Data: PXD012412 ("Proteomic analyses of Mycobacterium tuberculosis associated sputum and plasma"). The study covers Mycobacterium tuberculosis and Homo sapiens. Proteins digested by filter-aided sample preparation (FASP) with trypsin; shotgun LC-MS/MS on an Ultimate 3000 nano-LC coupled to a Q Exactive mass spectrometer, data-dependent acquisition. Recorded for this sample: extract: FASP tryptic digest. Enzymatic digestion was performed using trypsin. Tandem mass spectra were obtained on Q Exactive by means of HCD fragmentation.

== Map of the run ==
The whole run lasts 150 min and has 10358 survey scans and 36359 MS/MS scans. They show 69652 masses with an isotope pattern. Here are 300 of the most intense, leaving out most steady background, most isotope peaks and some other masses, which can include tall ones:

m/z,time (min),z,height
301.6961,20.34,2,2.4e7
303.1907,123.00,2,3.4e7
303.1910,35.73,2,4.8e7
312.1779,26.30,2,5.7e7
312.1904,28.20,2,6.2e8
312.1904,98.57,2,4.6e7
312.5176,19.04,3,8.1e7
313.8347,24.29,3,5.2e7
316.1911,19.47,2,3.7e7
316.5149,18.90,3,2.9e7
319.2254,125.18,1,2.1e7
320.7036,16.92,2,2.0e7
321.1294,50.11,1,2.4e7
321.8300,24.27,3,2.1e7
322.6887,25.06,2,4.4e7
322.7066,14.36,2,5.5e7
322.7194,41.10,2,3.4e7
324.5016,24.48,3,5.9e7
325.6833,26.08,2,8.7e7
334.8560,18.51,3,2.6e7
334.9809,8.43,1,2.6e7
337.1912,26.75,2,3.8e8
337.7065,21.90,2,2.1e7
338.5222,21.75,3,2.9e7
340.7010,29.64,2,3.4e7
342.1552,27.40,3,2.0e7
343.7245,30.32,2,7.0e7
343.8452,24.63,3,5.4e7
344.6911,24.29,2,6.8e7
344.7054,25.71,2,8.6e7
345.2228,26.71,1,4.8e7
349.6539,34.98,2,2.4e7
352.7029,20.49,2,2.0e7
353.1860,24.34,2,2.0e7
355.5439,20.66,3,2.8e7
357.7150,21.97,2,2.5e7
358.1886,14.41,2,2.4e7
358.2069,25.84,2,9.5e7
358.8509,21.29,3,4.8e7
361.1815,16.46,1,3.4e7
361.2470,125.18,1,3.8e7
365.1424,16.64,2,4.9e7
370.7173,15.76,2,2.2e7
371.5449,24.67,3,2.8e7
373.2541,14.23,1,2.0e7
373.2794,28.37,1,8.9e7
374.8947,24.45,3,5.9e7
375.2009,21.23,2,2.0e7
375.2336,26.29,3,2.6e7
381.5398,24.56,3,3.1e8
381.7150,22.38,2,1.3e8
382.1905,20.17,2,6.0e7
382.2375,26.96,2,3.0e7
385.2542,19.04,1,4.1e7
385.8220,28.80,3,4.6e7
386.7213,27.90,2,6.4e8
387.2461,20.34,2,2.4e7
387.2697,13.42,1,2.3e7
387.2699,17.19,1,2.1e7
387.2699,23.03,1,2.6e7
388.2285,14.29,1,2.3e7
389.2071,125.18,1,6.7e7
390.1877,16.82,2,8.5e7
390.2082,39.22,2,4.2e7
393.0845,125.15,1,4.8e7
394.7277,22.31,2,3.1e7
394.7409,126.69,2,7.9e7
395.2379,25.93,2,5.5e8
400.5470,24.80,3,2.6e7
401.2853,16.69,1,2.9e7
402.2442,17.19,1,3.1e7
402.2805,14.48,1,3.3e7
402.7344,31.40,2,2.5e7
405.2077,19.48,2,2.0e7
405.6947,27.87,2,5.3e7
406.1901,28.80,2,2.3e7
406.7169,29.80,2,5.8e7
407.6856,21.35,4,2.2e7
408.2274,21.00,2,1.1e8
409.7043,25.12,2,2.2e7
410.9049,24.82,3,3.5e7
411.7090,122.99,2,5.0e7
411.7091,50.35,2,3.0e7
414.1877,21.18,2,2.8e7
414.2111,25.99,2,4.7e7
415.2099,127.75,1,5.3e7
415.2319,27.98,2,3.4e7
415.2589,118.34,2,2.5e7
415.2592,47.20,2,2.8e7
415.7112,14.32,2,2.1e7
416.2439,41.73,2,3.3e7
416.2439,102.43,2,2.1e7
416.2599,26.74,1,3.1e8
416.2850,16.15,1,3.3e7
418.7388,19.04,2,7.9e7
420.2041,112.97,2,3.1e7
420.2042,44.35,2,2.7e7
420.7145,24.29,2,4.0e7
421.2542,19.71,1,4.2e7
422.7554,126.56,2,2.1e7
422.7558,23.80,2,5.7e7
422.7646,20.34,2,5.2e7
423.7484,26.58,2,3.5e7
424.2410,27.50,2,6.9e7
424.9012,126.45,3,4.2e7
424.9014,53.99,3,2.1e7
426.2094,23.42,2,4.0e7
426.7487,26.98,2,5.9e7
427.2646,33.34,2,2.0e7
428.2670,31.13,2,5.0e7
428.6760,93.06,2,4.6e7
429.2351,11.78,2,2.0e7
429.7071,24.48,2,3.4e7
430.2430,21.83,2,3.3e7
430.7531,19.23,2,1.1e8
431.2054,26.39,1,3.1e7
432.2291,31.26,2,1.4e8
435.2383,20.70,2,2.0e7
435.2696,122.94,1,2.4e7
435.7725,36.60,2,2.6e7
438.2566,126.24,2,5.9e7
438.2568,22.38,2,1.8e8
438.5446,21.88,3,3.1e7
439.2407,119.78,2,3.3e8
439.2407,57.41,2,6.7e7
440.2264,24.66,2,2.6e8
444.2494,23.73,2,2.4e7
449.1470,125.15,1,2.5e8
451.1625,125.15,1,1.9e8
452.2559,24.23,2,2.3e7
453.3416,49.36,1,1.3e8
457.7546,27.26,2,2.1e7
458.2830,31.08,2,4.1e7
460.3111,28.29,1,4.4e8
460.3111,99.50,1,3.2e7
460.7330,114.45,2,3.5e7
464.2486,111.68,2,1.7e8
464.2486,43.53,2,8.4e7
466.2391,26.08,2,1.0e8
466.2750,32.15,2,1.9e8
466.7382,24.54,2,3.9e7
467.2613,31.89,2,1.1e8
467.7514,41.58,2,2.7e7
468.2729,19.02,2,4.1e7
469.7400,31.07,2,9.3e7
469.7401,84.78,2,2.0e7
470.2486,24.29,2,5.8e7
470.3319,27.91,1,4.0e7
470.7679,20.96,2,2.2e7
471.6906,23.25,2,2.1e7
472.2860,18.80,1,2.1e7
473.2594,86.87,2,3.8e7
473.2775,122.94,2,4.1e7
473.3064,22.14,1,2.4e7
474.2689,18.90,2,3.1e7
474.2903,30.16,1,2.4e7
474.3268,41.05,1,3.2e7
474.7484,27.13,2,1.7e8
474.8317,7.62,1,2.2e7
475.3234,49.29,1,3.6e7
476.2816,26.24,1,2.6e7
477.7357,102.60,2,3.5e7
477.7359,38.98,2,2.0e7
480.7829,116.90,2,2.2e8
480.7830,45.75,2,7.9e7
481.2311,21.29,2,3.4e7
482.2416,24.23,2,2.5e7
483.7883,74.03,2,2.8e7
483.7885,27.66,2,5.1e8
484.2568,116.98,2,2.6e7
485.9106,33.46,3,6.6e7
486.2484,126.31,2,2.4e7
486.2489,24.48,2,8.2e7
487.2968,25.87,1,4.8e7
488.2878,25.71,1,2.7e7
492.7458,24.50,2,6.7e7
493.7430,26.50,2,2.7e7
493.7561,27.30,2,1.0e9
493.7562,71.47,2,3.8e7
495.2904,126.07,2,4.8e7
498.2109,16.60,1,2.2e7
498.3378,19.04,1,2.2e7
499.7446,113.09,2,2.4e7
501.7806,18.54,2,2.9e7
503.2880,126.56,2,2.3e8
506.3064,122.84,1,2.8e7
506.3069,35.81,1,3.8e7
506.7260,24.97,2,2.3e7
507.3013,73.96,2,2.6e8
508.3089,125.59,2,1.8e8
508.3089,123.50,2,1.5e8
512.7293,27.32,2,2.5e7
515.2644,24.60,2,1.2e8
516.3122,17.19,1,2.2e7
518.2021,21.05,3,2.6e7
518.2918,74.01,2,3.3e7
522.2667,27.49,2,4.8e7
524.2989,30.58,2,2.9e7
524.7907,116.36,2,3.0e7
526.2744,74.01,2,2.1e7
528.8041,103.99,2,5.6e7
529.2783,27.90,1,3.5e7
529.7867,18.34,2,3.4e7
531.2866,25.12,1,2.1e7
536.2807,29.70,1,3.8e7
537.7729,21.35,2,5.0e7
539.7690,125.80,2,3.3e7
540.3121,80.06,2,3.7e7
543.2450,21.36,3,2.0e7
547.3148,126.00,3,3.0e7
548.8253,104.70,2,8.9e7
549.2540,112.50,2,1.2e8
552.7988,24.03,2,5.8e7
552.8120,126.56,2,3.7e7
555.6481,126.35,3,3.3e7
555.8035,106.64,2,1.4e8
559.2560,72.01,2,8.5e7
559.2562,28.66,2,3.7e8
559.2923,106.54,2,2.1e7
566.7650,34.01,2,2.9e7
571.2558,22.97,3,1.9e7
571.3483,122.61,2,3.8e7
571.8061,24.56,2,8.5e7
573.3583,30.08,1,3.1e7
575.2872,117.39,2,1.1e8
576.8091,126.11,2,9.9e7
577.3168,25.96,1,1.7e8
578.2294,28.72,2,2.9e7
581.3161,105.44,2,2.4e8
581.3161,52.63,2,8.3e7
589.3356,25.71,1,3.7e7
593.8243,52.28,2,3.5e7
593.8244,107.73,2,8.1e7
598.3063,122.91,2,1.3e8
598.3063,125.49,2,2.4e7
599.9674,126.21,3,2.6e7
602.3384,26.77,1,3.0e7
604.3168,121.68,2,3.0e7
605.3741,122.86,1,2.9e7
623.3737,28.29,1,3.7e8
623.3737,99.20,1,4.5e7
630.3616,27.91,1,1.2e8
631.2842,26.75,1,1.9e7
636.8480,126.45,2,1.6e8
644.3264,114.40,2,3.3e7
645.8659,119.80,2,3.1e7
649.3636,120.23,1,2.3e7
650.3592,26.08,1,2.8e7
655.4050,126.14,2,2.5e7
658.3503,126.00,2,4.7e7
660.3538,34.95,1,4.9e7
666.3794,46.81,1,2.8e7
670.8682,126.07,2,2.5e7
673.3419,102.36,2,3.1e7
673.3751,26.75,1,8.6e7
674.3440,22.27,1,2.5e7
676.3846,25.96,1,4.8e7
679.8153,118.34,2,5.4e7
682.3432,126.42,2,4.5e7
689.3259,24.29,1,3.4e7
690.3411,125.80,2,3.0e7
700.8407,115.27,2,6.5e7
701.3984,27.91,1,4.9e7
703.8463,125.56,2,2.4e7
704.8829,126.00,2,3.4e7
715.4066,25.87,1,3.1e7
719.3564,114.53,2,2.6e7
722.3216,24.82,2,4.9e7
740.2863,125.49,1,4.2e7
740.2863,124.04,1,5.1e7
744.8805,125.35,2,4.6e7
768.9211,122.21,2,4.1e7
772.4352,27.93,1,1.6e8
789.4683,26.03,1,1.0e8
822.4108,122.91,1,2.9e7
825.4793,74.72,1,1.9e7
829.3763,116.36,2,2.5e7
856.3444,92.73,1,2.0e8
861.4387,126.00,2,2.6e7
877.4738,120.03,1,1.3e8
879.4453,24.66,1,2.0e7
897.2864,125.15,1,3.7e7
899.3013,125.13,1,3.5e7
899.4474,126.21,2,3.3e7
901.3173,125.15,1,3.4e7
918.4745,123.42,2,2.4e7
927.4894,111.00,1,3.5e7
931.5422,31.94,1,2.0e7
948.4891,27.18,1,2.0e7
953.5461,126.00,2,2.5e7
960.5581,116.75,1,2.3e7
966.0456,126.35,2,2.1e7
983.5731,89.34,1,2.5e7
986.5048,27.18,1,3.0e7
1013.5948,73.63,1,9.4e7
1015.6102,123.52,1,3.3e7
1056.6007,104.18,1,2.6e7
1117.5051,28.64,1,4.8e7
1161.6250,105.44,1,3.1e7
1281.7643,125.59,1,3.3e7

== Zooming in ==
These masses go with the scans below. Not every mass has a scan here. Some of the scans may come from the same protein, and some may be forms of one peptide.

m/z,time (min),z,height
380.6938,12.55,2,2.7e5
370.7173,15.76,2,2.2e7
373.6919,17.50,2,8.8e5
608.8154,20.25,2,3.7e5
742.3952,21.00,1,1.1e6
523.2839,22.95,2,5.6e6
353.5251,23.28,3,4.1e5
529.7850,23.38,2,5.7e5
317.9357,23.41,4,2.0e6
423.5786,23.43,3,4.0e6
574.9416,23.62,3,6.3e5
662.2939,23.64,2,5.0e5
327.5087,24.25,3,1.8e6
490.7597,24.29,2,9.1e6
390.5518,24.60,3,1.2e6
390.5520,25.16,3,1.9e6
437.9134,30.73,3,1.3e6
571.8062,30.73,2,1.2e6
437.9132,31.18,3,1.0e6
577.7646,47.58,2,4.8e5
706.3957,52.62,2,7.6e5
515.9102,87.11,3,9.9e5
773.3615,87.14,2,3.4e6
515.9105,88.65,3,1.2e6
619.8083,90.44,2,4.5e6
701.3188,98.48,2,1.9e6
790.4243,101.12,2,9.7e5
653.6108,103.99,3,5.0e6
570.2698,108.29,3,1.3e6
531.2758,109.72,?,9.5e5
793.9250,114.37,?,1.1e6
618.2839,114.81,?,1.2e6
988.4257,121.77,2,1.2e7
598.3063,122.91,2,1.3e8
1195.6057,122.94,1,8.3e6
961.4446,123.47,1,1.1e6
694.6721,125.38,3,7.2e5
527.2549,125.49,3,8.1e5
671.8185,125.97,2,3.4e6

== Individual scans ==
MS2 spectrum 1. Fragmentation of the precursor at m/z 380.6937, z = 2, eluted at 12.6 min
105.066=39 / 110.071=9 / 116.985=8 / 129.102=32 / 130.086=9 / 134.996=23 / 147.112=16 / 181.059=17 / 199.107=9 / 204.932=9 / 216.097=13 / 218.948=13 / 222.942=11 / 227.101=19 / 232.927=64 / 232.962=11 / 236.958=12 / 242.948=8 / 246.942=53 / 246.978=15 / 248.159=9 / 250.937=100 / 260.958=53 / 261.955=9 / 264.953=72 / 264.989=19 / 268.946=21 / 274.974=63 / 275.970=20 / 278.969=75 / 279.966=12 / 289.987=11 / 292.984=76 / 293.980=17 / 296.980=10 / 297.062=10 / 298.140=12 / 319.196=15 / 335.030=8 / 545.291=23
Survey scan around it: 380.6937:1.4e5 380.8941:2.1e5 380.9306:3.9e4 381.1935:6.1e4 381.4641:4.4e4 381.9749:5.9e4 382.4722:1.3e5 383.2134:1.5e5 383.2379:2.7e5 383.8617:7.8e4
Suggested sequence: SQPEATK
Probability: 0.55
Other contenders: n/a
What each peak is: 129.102 y1-H2O+ | 545.291 y5+ | 147.112 y1+ | 319.196 y3+ | 216.097 b2+ | 130.086 y1-NH3+ | 248.159 y2+

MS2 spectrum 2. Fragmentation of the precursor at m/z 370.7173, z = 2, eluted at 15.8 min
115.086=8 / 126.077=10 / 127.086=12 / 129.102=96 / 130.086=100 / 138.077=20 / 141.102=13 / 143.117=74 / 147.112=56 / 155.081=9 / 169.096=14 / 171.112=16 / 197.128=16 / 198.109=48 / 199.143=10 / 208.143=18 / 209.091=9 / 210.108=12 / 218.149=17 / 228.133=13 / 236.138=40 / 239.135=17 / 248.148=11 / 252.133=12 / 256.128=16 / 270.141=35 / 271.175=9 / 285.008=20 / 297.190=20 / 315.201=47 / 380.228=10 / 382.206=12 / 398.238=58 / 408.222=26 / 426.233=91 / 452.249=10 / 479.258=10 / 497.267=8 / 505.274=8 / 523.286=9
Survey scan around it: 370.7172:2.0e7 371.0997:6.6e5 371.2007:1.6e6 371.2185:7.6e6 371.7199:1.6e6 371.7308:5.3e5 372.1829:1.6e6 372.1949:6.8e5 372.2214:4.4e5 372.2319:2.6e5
Suggested sequence: VPGSVGPK
Probability: 0.25
Other contenders: n/a
What each peak is: 130.086 y1-NH3+ | 129.102 y1-H2O+ | 147.112 y1+ | 236.138 b3-H2O+ | 197.128 b2+ | 479.258 b6-H2O+ | 497.267 b6+

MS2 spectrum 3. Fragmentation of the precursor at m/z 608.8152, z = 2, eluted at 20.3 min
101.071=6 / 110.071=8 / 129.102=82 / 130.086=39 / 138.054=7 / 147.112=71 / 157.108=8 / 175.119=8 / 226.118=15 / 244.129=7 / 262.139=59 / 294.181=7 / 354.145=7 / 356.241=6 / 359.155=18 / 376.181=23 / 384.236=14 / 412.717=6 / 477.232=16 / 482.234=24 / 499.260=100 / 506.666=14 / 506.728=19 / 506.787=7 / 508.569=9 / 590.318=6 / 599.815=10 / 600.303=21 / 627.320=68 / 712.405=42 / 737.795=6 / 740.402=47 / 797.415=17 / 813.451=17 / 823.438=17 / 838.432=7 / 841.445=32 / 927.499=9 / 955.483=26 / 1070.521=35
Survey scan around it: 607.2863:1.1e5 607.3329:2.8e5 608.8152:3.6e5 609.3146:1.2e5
Suggested sequence: RQVDQLTNDK
Probability: 0.99
Other contenders: n/a
What each peak is: 499.260 b4+ | 129.102 y1-H2O+ | 147.112 y1+ | 627.320 b5+ | 262.139 y2+ | 740.402 b6+ | 712.405 a6+ | 130.086 y1-NH3+ | 1070.521 b9+ | 841.445 b7+ | 955.483 b8+ | 482.234 b4-NH3+ | 376.181 y3+ | 600.303 precursor-NH3++ | 359.155 y3-NH3+ | 813.451 a7+ | 823.438 b7-H2O+ | 477.232 y4+ | 384.236 b3+ | 599.815 precursor-H2O++ | 927.499 a8+ | 244.129 y2-H2O+ | 356.241 a3+ | 101.071 immonium Q | 590.318 y5+ | 412.717 b7-NH3++

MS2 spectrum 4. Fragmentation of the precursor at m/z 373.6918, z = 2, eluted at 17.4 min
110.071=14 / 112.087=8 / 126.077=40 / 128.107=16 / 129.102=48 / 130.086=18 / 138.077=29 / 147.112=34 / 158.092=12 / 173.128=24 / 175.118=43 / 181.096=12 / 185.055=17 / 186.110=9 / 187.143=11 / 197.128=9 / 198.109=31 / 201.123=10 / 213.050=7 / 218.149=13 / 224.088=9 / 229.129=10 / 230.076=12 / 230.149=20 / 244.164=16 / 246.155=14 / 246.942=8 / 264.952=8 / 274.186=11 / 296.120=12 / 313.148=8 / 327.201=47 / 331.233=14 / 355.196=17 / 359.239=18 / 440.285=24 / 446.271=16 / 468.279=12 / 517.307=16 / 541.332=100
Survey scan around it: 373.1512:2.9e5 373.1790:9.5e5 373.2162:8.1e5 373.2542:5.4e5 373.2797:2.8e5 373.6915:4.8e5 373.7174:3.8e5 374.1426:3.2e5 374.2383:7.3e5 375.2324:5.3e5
Suggested sequence: DNASLAR
Probability: 0.99
Other contenders: n/a
What each peak is: 175.118 y1+ | 359.239 y3+ | 517.307 y5+ | 446.271 y4+ | 246.155 y2+ | 158.092 y1-NH3+ | 230.076 b2+ | 229.129 y2-NH3+ | 112.087 immonium R-NH3 | 213.050 b2-NH3+

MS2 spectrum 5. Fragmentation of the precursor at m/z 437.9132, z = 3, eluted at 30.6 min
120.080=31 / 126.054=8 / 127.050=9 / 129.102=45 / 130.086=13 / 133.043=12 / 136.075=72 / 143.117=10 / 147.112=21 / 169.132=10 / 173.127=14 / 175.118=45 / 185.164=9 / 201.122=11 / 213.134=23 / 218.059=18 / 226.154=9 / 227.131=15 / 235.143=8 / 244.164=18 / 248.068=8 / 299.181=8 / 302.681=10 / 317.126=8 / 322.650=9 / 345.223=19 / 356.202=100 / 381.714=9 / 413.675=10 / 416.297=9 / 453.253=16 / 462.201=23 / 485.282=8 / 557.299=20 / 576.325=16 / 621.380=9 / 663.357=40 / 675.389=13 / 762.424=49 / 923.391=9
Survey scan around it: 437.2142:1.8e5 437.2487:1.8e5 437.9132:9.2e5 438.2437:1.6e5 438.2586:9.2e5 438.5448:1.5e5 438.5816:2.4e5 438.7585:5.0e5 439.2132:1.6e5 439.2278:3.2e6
Suggested sequence: (+43.01)-VRGPPVSC(+57.02)IKR
Probability: 0.90
Other contenders: n/a
What each peak is: 356.202 b3+ | 762.424 y6+ | 175.118 y1+ | 663.357 y5+ | 453.253 b4+ | 576.325 y4+ | 227.131 b4++ | 133.043 immonium C(cam) | 381.714 y6++ | 416.297 y3+ | 299.181 b2+

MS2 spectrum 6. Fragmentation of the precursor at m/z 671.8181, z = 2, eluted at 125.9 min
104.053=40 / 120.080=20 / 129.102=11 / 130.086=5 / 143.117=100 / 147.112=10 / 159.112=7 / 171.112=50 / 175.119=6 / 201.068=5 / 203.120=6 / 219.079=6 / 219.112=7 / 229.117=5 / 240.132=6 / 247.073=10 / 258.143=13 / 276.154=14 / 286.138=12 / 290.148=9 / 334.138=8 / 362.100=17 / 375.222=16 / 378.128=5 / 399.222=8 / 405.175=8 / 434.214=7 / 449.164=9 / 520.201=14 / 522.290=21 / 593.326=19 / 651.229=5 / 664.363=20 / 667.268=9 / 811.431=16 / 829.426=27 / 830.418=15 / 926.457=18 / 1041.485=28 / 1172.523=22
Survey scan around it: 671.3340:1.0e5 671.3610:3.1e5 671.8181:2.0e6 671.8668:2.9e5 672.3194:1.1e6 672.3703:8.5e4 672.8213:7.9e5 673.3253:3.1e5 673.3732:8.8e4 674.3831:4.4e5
Suggested sequence: AVMDDFAAFVEK
Probability: 0.99
Other contenders: n/a
What each peak is: 143.117 a2+ | 171.112 b2+ | 104.053 immonium M | 1041.485 y9+ | 1172.523 y10+ | 522.290 y4+ | 120.080 immonium F | 664.363 y6+ | 593.326 y5+ | 926.457 y8+ | 362.100 int MDD | 375.222 y3+ | 811.431 y7+ | 276.154 y2+ | 258.143 y2-H2O+ | 129.102 y1-H2O+ | 247.073 int MD | 147.112 y1+ | 290.148 int FAA | 449.164 int DDFA | 334.138 int DFA | 405.175 int DFAA | 219.112 int FA | 219.079 int MD-CO | 130.086 y1-NH3+ | 378.128 int DDF | 229.117 int VE

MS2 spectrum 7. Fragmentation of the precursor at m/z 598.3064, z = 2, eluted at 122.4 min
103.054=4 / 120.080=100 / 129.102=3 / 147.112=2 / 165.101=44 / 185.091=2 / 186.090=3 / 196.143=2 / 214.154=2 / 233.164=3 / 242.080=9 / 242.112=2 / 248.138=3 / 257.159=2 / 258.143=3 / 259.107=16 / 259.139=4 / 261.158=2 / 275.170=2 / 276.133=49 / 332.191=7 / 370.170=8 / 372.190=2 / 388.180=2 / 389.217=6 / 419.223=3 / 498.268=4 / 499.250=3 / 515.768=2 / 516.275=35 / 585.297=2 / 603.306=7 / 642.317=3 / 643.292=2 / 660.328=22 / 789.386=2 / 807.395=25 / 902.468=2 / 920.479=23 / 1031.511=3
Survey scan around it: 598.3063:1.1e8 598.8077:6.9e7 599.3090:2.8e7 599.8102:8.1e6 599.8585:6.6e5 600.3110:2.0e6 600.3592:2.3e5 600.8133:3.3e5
Suggested sequence: FQLFGSPSGQK
Probability: 0.99
Other contenders: n/a
What each peak is: 120.080 immonium F | 276.133 b2+ | 516.275 y5+ | 807.395 y8+ | 920.479 y9+ | 660.328 y7+ | 259.107 b2-NH3+ | 370.170 int PSGQ | 603.306 y6+ | 332.191 y3+ | 389.217 b3+ | 498.268 y5-H2O+ | 642.317 y7-H2O+ | 129.102 y1-H2O+ | 419.223 y4+ | 233.164 int LF-CO | 499.250 y5-NH3+ | 258.143 y2-NH3+ | 248.138 a2+ | 902.468 y9-H2O+ | 147.112 y1+ | 185.091 int SP | 789.386 y8-H2O+ | 515.768 y10-H2O++ | 372.190 b3-NH3+ | 275.170 y2+ | 261.158 int LF | 242.112 int GSP | 257.159 y2-H2O+ | 585.297 y6-H2O+

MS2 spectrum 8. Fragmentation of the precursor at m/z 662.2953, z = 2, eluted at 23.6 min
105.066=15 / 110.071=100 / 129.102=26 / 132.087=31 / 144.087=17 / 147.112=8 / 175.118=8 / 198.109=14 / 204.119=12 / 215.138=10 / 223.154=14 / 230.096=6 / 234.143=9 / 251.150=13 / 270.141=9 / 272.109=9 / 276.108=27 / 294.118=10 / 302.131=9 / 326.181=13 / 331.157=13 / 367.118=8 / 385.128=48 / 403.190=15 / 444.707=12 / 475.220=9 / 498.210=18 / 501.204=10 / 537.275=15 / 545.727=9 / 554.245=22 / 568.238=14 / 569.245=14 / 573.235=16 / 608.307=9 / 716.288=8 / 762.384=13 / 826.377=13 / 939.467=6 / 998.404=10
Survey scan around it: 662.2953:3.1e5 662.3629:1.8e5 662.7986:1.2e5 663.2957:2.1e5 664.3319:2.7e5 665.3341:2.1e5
Suggested sequence: SC(+57.02)HLAM(+15.99)APNHAV
Probability: 0.99
Other contenders: n/a
What each peak is: 110.071 immonium H | 385.128 b3+ | 498.210 b4+ | 537.275 y5+ | 569.245 b5+ | 568.238 b10++ | 223.154 int HL-CO | 826.377 y8+ | 326.181 y3+ | 251.150 int HL | 762.384 y8-CH4SO+ | 998.404 b9+ | 608.307 y6+ | 716.288 b6+ | 367.118 b3-H2O+ | 939.467 y9+

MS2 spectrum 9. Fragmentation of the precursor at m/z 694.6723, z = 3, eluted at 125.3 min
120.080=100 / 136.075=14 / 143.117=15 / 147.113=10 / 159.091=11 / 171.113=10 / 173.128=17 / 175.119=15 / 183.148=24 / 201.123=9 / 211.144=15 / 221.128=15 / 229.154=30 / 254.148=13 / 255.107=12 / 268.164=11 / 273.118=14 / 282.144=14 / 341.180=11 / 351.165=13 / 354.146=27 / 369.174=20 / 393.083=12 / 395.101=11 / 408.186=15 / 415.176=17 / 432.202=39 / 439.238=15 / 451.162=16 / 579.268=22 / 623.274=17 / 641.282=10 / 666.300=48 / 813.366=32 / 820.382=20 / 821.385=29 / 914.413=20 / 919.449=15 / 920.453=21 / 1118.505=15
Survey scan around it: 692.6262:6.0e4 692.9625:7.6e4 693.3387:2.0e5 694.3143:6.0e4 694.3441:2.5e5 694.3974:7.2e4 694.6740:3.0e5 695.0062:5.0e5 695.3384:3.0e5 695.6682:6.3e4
Suggested sequence: (-17.03)-QGLSGQSLPLGFTFSFPC(+57.02)R
Probability: 0.99
Other contenders: n/a
What each peak is: 120.080 immonium F | 666.300 y5+ | 432.202 y3+ | 813.366 y6+ | 183.148 int LP-CO | 579.268 y4+ | 914.413 y7+ | 369.174 b4+ | 415.176 y3-NH3+ | 623.274 b7-H2O+ | 173.128 int LS-CO | 408.186 b5-H2O+ | 211.144 int LP | 1118.505 y9+ | 143.117 int GL-CO | 175.119 y1+ | 273.118 int SGQ | 282.144 b3+ | 254.148 a3+ | 351.165 b4-H2O+ | 255.107 int SGQ-H2O | 341.180 a4+ | 268.164 int PLG | 641.282 b7+ | 171.113 int GL | 201.123 int LS

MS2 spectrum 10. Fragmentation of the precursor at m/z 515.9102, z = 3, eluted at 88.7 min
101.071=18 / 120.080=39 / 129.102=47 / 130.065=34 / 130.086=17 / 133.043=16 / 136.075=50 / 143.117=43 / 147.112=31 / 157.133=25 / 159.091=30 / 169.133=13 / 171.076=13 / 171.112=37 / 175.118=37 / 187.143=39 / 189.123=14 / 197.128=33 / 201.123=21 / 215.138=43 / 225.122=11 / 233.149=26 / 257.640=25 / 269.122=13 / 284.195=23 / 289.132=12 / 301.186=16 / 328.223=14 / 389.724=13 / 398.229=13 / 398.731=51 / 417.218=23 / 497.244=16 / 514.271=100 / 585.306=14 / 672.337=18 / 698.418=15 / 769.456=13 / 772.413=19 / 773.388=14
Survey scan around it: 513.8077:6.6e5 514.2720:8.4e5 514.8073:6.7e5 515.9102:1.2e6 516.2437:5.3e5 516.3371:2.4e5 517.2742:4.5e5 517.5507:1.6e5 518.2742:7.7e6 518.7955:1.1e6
Suggested sequence: QLGC(+57.02)GWATSAPGNAR
Probability: 0.90
Other contenders: n/a
What each peak is: 514.271 y5+ | 175.118 y1+ | 159.091 immonium W | 257.640 y5++ | 417.218 y4+ | 101.071 a1+ | 672.337 y7+ | 497.244 y5-NH3+ | 133.043 immonium C(cam) | 773.388 y8+ | 585.306 y6+ | 269.122 int PGN | 225.122 b2-NH3+

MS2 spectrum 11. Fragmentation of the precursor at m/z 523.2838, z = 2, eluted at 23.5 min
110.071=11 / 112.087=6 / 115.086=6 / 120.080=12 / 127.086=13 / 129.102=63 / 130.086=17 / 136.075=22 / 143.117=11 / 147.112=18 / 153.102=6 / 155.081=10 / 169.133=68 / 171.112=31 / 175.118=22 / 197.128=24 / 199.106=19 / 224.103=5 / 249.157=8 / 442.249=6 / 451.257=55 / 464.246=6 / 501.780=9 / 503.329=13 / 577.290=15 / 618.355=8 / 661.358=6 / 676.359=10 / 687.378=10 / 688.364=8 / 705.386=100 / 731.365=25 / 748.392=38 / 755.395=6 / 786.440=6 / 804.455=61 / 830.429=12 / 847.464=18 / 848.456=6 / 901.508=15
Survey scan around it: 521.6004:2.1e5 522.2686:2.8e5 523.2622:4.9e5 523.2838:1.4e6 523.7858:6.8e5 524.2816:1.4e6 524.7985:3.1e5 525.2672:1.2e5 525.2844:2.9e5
Suggested sequence: (+43.01)-TPVSDRVTK
Probability: 0.90
Other contenders: n/a
What each peak is: 705.386 y6+ | 129.102 y1-H2O+ | 804.455 y7+ | 451.257 y8++ | 147.112 y1+ | 130.086 y1-NH3+ | 901.508 y8+ | 503.329 y4+ | 687.378 y6-H2O+ | 618.355 y5+ | 688.364 y6-NH3+ | 112.087 immonium R-NH3 | 786.440 y7-H2O+ | 442.249 y8-H2O++ | 224.103 b2-H2O+

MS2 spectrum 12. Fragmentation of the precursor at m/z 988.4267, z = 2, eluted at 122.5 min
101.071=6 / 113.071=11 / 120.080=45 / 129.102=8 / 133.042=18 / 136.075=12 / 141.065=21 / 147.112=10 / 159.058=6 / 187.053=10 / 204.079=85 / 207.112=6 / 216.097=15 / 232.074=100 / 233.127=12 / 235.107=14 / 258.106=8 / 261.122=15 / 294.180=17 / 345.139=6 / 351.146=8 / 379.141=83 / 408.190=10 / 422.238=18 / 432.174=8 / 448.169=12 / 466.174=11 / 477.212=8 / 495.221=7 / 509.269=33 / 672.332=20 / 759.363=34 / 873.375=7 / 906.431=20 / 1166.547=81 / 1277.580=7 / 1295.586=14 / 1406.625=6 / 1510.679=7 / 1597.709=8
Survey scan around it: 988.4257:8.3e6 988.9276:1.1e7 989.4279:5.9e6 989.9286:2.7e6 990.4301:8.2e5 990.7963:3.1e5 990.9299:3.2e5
Suggested sequence: C(+57.02)AFSSQEPYFSYSGAFK
Probability: 0.99
Other contenders: n/a
What each peak is: 232.074 b2+ | 204.079 a2+ | 379.141 b3+ | 1166.547 y10+ | 120.080 immonium F | 759.363 y7+ | 509.269 y5+ | 672.332 y6+ | 906.431 y8+ | 133.042 a1+ | 422.238 y4+ | 294.180 y2+ | 261.122 int PY | 216.097 int SQ | 235.107 int FS | 1295.586 y11+ | 136.075 immonium Y | 233.127 int PY-CO | 466.174 b4+ | 147.112 y1+ | 408.190 int PYF | 258.106 int QE | 129.102 y1-H2O+ | 432.174 int SSQE | 1597.709 y14+ | 351.146 a3+ | 1510.679 y13+ | 1277.580 y11-H2O+ | 495.221 int PYFS | 345.139 int SQE | 207.112 int FS-CO | 101.071 immonium Q | 1406.625 y12-NH3+

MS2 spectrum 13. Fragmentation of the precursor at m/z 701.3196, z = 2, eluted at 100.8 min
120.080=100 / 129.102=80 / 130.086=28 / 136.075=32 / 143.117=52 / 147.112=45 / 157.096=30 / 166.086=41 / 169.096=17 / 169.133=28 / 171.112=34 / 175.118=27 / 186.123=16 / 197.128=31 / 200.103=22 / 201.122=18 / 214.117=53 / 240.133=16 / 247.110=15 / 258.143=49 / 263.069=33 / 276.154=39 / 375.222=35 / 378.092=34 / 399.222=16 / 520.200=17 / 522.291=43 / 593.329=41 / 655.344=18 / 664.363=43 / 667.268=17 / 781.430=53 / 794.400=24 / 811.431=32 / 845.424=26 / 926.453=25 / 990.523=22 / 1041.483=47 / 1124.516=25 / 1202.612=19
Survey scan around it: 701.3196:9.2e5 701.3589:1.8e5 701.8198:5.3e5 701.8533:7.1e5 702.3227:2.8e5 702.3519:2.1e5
Compared with scan 6, the neutral mass is about 59.00 Da heavier. The peaks in common include that scan's y2+, y3+, y4+, y5+, y6+, y7+, y8+ and y9+.
Suggested sequence: (+43.01)-AVM(+15.99)DDFAAFVEK
Probability: 0.85
Other contenders: n/a
What each peak is: 120.080 immonium F | 129.102 y1-H2O+ | 214.117 b2+ | 258.143 y2-H2O+ | 1041.483 y9+ | 147.112 y1+ | 522.291 y4+ | 664.363 y6+ | 593.329 y5+ | 276.154 y2+ | 375.222 y3+ | 378.092 int M(+15.99)DD | 263.069 int M(+15.99)D | 811.431 y7+ | 130.086 y1-NH3+ | 926.453 y8+ | 1124.516 y10-CH4SO+ | 794.400 y7-NH3+ | 186.123 a2+ | 247.110 int VM(+15.99)

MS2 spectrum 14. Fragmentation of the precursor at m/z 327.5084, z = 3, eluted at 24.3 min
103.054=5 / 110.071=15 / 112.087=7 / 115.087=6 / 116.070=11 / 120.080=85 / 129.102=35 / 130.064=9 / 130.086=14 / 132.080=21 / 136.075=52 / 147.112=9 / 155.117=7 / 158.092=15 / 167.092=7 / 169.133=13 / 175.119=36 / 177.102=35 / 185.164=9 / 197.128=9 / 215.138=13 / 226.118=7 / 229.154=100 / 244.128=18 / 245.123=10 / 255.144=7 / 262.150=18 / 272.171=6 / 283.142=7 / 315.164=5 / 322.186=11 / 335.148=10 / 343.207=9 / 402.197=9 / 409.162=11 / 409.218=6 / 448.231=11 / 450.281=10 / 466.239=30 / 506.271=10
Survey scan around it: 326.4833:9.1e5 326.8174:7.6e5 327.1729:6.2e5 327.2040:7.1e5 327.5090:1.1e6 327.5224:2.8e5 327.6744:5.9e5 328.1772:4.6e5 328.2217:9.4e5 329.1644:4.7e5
Suggested sequence: KDSAIGFSR
Probability: 0.99
Other contenders: n/a
What each peak is: 120.080 immonium F | 175.119 y1+ | 466.239 y4+ | 262.150 y2+ | 244.128 b2+ | 158.092 y1-NH3+ | 448.231 y4-H2O+ | 245.123 y2-NH3+ | 402.197 b4+ | 112.087 immonium R-NH3 | 226.118 b2-H2O+ | 409.218 y3+

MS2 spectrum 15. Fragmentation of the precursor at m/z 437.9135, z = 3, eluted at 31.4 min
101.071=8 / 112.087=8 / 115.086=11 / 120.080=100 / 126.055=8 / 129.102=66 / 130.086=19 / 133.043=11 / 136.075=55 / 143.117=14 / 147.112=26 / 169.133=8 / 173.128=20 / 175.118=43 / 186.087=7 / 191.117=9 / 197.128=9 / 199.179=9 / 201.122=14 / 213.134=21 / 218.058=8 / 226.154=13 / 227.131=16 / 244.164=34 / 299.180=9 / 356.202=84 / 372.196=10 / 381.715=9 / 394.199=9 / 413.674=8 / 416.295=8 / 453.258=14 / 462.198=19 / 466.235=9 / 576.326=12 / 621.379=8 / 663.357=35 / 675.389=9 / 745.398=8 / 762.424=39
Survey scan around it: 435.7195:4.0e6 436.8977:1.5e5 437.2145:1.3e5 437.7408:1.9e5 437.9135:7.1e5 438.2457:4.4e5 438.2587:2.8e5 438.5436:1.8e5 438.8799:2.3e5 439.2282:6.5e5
The same precursor as scan 5. Shared peaks include scan 5's b4+, b4++, y1+, y3+, y4+, y5+, y6+ and y6++.
Suggested sequence: (+43.01)-VRGPPVSC(+57.02)IKR
Probability: 0.90
Other contenders: n/a
What each peak is: 356.202 b3+ | 175.118 y1+ | 762.424 y6+ | 663.357 y5+ | 227.131 b4++ | 453.258 b4+ | 576.326 y4+ | 115.086 a1+ | 133.043 immonium C(cam) | 299.180 b2+ | 381.715 y6++ | 112.087 immonium R-NH3 | 745.398 y6-NH3+ | 416.295 y3+

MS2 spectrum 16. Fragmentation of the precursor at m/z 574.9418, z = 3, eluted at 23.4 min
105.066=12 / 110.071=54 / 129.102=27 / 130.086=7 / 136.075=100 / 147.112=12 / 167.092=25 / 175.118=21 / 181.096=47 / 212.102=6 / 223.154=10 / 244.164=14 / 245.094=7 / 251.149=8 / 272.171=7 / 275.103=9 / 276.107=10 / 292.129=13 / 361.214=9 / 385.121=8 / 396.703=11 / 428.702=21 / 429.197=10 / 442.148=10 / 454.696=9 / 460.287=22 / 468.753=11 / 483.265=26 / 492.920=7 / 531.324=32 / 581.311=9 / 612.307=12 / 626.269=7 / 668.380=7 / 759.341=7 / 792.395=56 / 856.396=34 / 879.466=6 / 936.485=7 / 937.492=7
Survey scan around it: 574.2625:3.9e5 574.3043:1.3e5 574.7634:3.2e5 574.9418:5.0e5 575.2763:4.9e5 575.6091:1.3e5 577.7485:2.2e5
Suggested sequence: SC(+57.02)H(+57.02)LAM(+15.99)APNHAVVSR
Probability: 0.50
Other contenders: (+57.02)-SC(+57.02)HLAM(+15.99)APNHAVVSR [0.20]
The site of the modification is ambiguous.
What each peak is (top candidate): 110.071 immonium H | 531.324 y5+ | 460.287 y4+ | 175.118 y1+ | 442.148 b3+ | 361.214 y3+ | 668.380 y6+ | 626.269 b5+ | 879.466 y8+

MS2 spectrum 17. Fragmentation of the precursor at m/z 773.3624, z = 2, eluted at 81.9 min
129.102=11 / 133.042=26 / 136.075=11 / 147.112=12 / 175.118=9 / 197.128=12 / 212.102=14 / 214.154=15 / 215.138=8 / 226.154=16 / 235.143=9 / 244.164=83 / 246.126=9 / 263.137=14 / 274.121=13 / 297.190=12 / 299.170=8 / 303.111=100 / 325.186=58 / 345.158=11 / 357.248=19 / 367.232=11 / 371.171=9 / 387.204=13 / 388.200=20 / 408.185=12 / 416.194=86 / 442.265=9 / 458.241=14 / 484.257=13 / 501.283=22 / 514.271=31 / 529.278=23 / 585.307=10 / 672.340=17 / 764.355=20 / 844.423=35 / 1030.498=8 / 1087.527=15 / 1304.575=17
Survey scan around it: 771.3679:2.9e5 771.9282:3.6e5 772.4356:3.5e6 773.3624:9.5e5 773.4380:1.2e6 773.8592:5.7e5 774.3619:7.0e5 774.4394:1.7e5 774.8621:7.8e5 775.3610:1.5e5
The same neutral mass as scan 10, in a different charge state, but 7 min earlier. Recurring here: scan 10's y1+, y5+, y6+ and y7+.
Suggested sequence: QLGC(+57.02)GWATSAPGNAR
Probability: 0.99
Other contenders: n/a
What each peak is: 416.194 int GWAT | 844.423 y9+ | 514.271 y5+ | 133.042 immonium C(cam) | 764.355 precursor-H2O++ | 1304.575 y13+ | 672.340 y7+ | 214.154 a2+ | 1087.527 y11+ | 585.307 y6+ | 175.118 y1+ | 1030.498 y10+ | 299.170 b3+

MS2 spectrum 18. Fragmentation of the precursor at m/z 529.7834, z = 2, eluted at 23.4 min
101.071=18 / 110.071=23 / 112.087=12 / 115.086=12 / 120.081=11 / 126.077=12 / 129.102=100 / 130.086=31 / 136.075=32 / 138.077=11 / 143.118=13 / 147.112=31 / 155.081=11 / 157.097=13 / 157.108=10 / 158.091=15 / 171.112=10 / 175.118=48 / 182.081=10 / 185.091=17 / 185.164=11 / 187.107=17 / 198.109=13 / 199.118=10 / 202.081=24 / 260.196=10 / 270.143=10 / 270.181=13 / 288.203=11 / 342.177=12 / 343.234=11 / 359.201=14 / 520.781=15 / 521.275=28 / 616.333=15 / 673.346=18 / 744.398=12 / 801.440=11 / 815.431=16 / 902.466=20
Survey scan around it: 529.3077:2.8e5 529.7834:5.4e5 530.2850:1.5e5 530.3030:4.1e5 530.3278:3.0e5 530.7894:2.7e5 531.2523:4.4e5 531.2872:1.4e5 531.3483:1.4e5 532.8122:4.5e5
Suggested sequence: AWKADGSPVK
Probability: 0.85
Other contenders: n/a
What each peak is: 129.102 y1-H2O+ | 147.112 y1+ | 130.086 y1-NH3+ | 521.275 precursor-NH3++ | 673.346 y7+ | 520.781 precursor-H2O++ | 801.440 y8+ | 343.234 y3+

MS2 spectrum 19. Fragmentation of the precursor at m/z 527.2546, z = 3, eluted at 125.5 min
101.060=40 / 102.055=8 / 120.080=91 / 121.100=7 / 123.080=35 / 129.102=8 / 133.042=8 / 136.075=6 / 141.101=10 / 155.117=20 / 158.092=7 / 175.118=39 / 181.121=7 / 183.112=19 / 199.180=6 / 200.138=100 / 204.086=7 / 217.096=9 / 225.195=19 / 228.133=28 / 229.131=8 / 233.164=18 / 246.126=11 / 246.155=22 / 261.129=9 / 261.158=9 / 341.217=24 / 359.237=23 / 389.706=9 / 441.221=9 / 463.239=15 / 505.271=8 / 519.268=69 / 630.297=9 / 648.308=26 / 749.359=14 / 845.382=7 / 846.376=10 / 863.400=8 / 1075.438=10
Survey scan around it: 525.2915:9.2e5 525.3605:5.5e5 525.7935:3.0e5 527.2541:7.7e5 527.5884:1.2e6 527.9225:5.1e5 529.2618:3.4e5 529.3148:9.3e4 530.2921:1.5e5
Suggested sequence: NLLFNDNTEC(+57.02)LAR
Probability: 0.99
Other contenders: n/a
What each peak is: 200.138 a2+ | 120.080 immonium F | 519.268 y4+ | 175.118 y1+ | 228.133 b2+ | 648.308 y5+ | 341.217 b3+ | 359.237 y3+ | 246.155 y2+ | 233.164 int LF-CO | 749.359 y6+ | 1075.438 y9-NH3+ | 846.376 y7-NH3+ | 630.297 y5-H2O+ | 261.158 int LF | 102.055 immonium E | 133.042 immonium C(cam) | 863.400 y7+ | 229.131 y2-NH3+ | 158.092 y1-NH3+ | 845.382 y7-H2O+

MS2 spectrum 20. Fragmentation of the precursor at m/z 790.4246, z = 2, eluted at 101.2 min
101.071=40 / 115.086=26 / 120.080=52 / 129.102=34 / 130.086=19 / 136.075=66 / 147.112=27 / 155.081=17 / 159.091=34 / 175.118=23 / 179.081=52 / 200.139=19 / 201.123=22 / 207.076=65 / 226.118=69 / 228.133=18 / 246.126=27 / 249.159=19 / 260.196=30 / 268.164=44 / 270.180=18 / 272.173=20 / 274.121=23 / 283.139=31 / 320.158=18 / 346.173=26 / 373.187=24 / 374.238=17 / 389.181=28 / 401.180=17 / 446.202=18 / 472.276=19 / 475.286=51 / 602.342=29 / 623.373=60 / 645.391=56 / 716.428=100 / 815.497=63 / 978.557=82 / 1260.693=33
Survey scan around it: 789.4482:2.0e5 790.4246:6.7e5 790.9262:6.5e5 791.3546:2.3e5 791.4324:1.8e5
Suggested sequence: (+43.01)-YLGPQYVAGITNLK
Probability: 0.85
Other contenders: n/a
What each peak is: 716.428 y7+ | 978.557 y9+ | 226.118 int PQ | 136.075 immonium Y | 207.076 b1+ | 815.497 y8+ | 645.391 y6+ | 179.081 a1+ | 475.286 y4+ | 268.164 int LGP | 101.071 immonium Q | 129.102 y1-H2O+ | 1260.693 y12+ | 283.139 int GPQ | 260.196 y2+ | 602.342 y11++ | 389.181 int PQY | 147.112 y1+ | 130.086 y1-NH3+ | 200.139 int NL-CO | 320.158 b2+ | 446.202 int GPQY | 228.133 int NL | 155.081 int GP | 374.238 y3+

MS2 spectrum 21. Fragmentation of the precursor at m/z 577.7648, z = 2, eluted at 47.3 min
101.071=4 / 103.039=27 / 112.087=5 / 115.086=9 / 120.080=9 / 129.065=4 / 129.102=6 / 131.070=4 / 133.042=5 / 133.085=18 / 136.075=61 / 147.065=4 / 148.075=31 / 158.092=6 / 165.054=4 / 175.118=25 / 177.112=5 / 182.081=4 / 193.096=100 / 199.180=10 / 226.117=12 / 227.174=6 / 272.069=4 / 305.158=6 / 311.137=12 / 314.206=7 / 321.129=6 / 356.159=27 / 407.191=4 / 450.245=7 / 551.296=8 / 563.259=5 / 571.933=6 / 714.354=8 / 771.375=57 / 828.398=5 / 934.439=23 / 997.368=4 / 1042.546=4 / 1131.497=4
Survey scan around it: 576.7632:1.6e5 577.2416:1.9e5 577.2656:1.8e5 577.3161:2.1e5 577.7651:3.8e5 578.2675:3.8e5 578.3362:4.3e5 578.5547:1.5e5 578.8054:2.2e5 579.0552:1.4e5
Suggested sequence: (+57.02)-YYGYTGAFR
Probability: 0.85
Other contenders: n/a
What each peak is: 193.096 a1+ | 136.075 immonium Y | 771.375 y7+ | 356.159 a2+ | 175.118 y1+ | 934.439 y8+ | 120.080 immonium F | 551.296 y5+ | 714.354 y6+ | 450.245 y4+ | 158.092 y1-NH3+ | 305.158 y2-NH3+ | 112.087 immonium R-NH3 | 129.065 int GA | 101.071 int GA-CO

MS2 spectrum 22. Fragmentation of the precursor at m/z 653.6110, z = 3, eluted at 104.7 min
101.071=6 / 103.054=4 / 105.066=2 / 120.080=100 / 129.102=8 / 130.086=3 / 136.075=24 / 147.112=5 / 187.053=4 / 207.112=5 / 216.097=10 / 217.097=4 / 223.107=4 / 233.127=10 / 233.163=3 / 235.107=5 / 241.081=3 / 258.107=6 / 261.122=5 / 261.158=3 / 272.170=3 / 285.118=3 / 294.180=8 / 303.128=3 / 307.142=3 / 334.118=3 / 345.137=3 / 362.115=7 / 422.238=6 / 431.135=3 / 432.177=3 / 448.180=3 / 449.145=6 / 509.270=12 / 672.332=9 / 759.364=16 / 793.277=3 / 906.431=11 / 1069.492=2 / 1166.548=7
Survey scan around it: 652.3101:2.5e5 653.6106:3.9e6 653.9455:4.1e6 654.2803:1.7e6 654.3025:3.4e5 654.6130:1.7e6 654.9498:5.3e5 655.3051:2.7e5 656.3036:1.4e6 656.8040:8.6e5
Relative to scan 12, the neutral mass is about 17.03 Da lighter. Recurring here: scan 12's y1+, y2+, y4+, y5+, y6+, y7+, y8+ and y10+. Moved by the same mass: that scan's b3+ to 362.115, b4+ to 449.145.
Suggested sequence: C(+39.99)AFSSQEPYFSYSGAFK
Probability: 0.70
Other contenders: n/a
What each peak is: 120.080 immonium F | 136.075 immonium Y | 759.364 y7+ | 509.270 y5+ | 906.431 y8+ | 233.127 int PY-CO | 216.097 int SQ | 672.332 y6+ | 129.102 y1-H2O+ | 294.180 y2+ | 362.115 b3+ | 1166.548 y10+ | 449.145 b4+ | 101.071 immonium Q | 422.238 y4+ | 258.107 int QE | 207.112 int FS-CO | 147.112 y1+ | 261.122 int PY | 235.107 int FS | 187.053 a2+ | 217.097 int FS-H2O | 345.137 int SQE | 793.277 b7+ | 130.086 y1-NH3+ | 431.135 b4-H2O+ | 334.118 a3+ | 303.128 int SSQ | 285.118 int SSQ-H2O | 1069.492 y9+

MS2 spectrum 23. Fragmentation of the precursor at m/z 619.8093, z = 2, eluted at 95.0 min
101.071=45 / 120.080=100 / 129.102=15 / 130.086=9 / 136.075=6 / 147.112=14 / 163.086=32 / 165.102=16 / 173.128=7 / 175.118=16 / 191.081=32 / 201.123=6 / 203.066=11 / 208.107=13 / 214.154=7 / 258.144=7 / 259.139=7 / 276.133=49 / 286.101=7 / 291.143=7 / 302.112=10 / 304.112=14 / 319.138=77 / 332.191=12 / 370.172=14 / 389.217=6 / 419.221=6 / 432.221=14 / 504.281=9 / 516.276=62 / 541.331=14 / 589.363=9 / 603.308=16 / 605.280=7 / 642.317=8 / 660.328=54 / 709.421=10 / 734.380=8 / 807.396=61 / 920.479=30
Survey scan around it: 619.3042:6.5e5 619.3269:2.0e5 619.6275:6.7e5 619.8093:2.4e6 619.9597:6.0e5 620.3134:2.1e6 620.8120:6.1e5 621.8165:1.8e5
Relative to scan 7, this peptide measures about 43.01 Da heavier. The peaks in common include that scan's y1+, y3+, y4+, y5+, y6+, y7+, y8+ and y9+. Shifted by that mass: scan 7's b2+ to 319.138, b3+ to 432.221.
Suggested sequence: (+43.01)-FQLFGSPSGQK
Probability: 0.90
Other contenders: n/a
What each peak is: 120.080 immonium F | 319.138 b2+ | 516.276 y5+ | 807.396 y8+ | 660.328 y7+ | 101.071 immonium Q | 191.081 b1+ | 163.086 a1+ | 920.479 y9+ | 603.308 y6+ | 129.102 y1-H2O+ | 432.221 b3+ | 370.172 int PSGQ | 147.112 y1+ | 332.191 y3+ | 302.112 b2-NH3+ | 130.086 y1-NH3+ | 642.317 y7-H2O+ | 291.143 a2+ | 258.144 y2-NH3+ | 419.221 y4+ | 389.217 int QLF

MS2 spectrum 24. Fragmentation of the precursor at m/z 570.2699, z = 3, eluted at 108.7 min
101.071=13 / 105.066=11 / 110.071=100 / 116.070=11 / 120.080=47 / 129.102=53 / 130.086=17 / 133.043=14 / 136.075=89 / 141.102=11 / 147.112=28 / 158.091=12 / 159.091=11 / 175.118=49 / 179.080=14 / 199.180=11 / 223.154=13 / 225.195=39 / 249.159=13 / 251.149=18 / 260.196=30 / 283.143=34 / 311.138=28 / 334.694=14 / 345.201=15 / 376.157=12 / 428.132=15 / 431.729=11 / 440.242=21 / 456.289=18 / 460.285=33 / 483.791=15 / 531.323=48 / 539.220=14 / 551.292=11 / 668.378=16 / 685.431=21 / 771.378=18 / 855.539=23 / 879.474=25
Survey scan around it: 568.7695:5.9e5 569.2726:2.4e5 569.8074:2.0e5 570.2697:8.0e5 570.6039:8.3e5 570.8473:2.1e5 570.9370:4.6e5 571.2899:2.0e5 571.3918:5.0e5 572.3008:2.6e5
Suggested sequence: (+43.01)-SC(+57.02)HLAM(+15.99)APNHAVVSR
Probability: 0.35
Other contenders: n/a
What each peak is: 110.071 immonium H | 175.118 y1+ | 531.323 y5+ | 460.285 y4+ | 879.474 y8+ | 440.242 y8++ | 668.378 y6+ | 428.132 b3+ | 334.694 y6++ | 133.043 immonium C(cam) | 158.091 y1-NH3+ | 431.729 y8-NH3++

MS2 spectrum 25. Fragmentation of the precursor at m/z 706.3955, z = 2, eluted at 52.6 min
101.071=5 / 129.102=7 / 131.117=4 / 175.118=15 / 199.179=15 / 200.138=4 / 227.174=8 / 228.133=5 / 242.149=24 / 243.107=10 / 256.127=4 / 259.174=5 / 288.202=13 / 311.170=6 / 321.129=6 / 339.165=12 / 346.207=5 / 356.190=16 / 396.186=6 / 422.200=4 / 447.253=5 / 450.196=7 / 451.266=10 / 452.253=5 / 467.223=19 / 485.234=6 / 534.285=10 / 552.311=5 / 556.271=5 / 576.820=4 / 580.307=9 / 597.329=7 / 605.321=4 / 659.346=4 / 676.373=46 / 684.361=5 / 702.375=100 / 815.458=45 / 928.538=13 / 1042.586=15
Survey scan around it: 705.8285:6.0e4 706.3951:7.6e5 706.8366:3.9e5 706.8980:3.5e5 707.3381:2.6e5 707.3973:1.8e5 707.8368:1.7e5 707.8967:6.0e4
Suggested sequence: GALQNIIPASTGAAK
Probability: 0.99
Other contenders: n/a
What each peak is: 702.375 y8+ | 815.458 y9+ | 242.149 b3+ | 467.223 b5-NH3+ | 356.190 int LQN | 1042.586 y11+ | 199.179 int II-CO | 928.538 y10+ | 243.107 int QN | 534.285 y6+ | 580.307 b6-NH3+ | 227.174 int II | 129.102 y1-H2O+ | 597.329 b6+ | 485.234 int PASTGA | 684.361 y8-H2O+ | 101.071 a2+ | 346.207 y4+ | 228.133 int NI | 447.253 y5+ | 576.820 y12-H2O++ | 256.127 int PAS | 200.138 y2-H2O+ | 605.321 y7+

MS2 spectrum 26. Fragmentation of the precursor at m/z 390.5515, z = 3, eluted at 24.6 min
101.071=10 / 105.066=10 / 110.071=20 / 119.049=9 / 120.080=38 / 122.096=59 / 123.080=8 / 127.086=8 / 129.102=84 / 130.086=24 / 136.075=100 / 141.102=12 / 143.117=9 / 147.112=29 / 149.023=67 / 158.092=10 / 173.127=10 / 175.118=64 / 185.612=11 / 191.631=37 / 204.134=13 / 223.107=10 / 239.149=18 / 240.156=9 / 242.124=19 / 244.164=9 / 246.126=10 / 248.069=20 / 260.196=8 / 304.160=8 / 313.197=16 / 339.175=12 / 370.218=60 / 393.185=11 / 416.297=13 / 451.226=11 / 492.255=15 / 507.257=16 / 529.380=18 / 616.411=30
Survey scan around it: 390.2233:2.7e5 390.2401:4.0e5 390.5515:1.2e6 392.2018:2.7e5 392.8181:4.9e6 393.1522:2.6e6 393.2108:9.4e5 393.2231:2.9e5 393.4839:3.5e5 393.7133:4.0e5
Suggested sequence: (+57.02)-VRGPPVSC(+57.02)IK
Probability: 0.70
Other contenders: n/a
What each peak is: 129.102 a1+ | 370.218 b3+ | 147.112 y1+ | 130.086 y1-NH3+ | 313.197 b2+ | 507.257 y4+ | 185.612 b3++ | 260.196 y2+

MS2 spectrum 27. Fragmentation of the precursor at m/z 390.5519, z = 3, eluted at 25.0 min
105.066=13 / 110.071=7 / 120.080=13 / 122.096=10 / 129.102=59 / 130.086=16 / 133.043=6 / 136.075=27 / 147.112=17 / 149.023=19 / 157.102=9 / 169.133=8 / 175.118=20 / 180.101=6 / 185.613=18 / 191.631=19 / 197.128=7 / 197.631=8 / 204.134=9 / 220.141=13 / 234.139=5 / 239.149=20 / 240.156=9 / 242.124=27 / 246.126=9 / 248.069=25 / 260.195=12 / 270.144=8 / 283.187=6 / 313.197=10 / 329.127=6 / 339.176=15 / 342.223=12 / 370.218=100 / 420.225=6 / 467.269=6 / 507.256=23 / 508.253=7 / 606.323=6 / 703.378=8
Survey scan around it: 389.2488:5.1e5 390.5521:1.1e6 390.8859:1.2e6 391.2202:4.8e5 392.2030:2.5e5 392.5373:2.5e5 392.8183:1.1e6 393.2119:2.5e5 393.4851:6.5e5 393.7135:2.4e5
Suggested sequence: (+57.02)-VRGPPVSC(+57.02)IK
Probability: 0.75
Other contenders: n/a
What each peak is: 370.218 b3+ | 129.102 a1+ | 248.069 int SC(+57.02) | 507.256 y4+ | 185.613 b3++ | 147.112 y1+ | 130.086 y1-NH3+ | 260.195 y2+ | 342.223 a3+ | 313.197 b2+ | 157.102 b2++ | 703.378 y6+ | 169.133 int PV-CO | 197.128 int PV | 133.043 immonium C(cam) | 420.225 y3+ | 606.323 y5+ | 467.269 b4+ | 234.139 b4++

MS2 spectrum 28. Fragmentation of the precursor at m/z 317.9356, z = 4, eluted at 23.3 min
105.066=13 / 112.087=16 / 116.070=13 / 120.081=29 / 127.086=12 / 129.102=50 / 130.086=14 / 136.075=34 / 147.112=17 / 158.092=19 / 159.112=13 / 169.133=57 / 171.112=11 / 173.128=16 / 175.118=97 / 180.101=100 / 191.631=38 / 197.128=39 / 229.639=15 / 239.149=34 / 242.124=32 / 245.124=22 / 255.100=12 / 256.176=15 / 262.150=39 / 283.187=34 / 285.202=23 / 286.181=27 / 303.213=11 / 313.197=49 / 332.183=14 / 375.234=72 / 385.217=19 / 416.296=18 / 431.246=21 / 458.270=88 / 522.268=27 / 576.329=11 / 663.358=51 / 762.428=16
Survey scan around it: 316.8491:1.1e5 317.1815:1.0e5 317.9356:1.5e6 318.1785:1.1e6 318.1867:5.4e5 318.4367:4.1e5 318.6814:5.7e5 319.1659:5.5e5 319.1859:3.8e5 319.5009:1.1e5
Against scan 5, the neutral mass is about 43.00 Da lighter. Recurring here: that scan's y1+, y3+, y4+, y5+ and y6+. Moved by the same mass: that scan's b2+ to 256.176, b3+ to 313.197.
Suggested sequence: VRGPPVSC(+57.02)IKR
Probability: 0.99
Other contenders: n/a
What each peak is: 175.118 y1+ | 663.358 y5+ | 313.197 b3+ | 239.149 b2-NH3+ | 120.081 b2-NH3++ | 285.202 a3+ | 158.092 y1-NH3+ | 416.296 y3+ | 112.087 immonium R-NH3 | 762.428 y6+ | 256.176 b2+ | 332.183 y5++ | 576.329 y4+ | 303.213 y2+

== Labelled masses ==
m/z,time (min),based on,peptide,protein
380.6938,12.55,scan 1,SQPEATK (uncertain),"LTF, if the peptide is right"
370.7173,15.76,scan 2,VPGSVGPK (only a guess),"COL17A1, if the peptide is right"
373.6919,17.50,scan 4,DNASLAR,VIM
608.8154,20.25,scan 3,RQVDQLTNDK,VIM
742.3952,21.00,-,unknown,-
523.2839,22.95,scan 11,(+43.01)-TPVSDRVTK,ALB
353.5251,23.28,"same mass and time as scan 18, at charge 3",AWKADGSPVK,Immunoglobulin lambda-1 light chain (P0DOX8) (or a close relative)
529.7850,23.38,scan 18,AWKADGSPVK,Immunoglobulin lambda-1 light chain (P0DOX8) (or a close relative)
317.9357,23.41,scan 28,VRGPPVSC(+57.02)IKR,LTF
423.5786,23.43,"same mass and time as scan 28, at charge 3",VRGPPVSC(+57.02)IKR,LTF
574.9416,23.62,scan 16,SC(+57.02)H(+57.02)LAM(+15.99)APNHAVVSR (uncertain),"LTF, if the peptide is right"
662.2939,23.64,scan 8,SC(+57.02)HLAM(+15.99)APNHAV,LTF
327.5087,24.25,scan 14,KDSAIGFSR,LTF
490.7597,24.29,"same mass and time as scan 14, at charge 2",KDSAIGFSR,LTF
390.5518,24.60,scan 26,(+57.02)-VRGPPVSC(+57.02)IK (uncertain),"LTF, if the peptide is right"
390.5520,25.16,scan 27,(+57.02)-VRGPPVSC(+57.02)IK (uncertain),"LTF, if the peptide is right"
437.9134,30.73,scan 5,(+43.01)-VRGPPVSC(+57.02)IKR,LTF
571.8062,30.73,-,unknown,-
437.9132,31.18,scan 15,(+43.01)-VRGPPVSC(+57.02)IKR,LTF
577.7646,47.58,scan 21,(+57.02)-YYGYTGAFR,LTF (or a close relative)
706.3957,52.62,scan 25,GALQNIIPASTGAAK,GAPDH
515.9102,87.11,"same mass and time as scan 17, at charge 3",QLGC(+57.02)GWATSAPGNAR,DMBT1
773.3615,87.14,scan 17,QLGC(+57.02)GWATSAPGNAR,DMBT1
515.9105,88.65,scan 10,QLGC(+57.02)GWATSAPGNAR,DMBT1
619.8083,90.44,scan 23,(+43.01)-FQLFGSPSGQK,LTF
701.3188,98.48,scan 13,(+43.01)-AVM(+15.99)DDFAAFVEK,ALB
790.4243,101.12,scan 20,(+43.01)-YLGPQYVAGITNLK,LTF
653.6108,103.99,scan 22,C(+39.99)AFSSQEPYFSYSGAFK (uncertain),"LTF, if the peptide is right"
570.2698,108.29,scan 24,(+43.01)-SC(+57.02)HLAM(+15.99)APNHAVVSR (only a guess),"LTF, if the peptide is right"
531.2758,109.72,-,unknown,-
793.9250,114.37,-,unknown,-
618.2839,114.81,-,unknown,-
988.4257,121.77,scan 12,C(+57.02)AFSSQEPYFSYSGAFK,LTF
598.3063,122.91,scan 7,FQLFGSPSGQK,LTF
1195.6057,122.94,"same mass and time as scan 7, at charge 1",FQLFGSPSGQK,LTF
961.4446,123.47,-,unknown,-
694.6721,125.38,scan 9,(-17.03)-QGLSGQSLPLGFTFSFPC(+57.02)R,HK3
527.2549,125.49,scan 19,NLLFNDNTEC(+57.02)LAR,LTF
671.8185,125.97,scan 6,AVMDDFAAFVEK,ALB

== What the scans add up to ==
- Scans 3 and 4: 2 peptides of Vimentin (VIM, P08670). These scans cover residues 159-168 and 211-217 of its 466 residues.
- Scans 5, 7, 8, 12, 14, 15, 19, 20, 21, 23 and 28: 8 peptides of Lactotransferrin (LTF, P02788). These scans cover residues 48-58, 200-216, 305-315, 320-328, 544-552, 607-618, 659-671 and 681-694 of its 710 residues. 1 of the peptides could also come from a close relative. Scans 1, 16, 22, 24, 26 and 27 may belong here too.
- Scans 6, 11 and 13: 2 peptides of Albumin (ALB, P02768). These scans cover residues 491-499 and 570-581 of its 609 residues.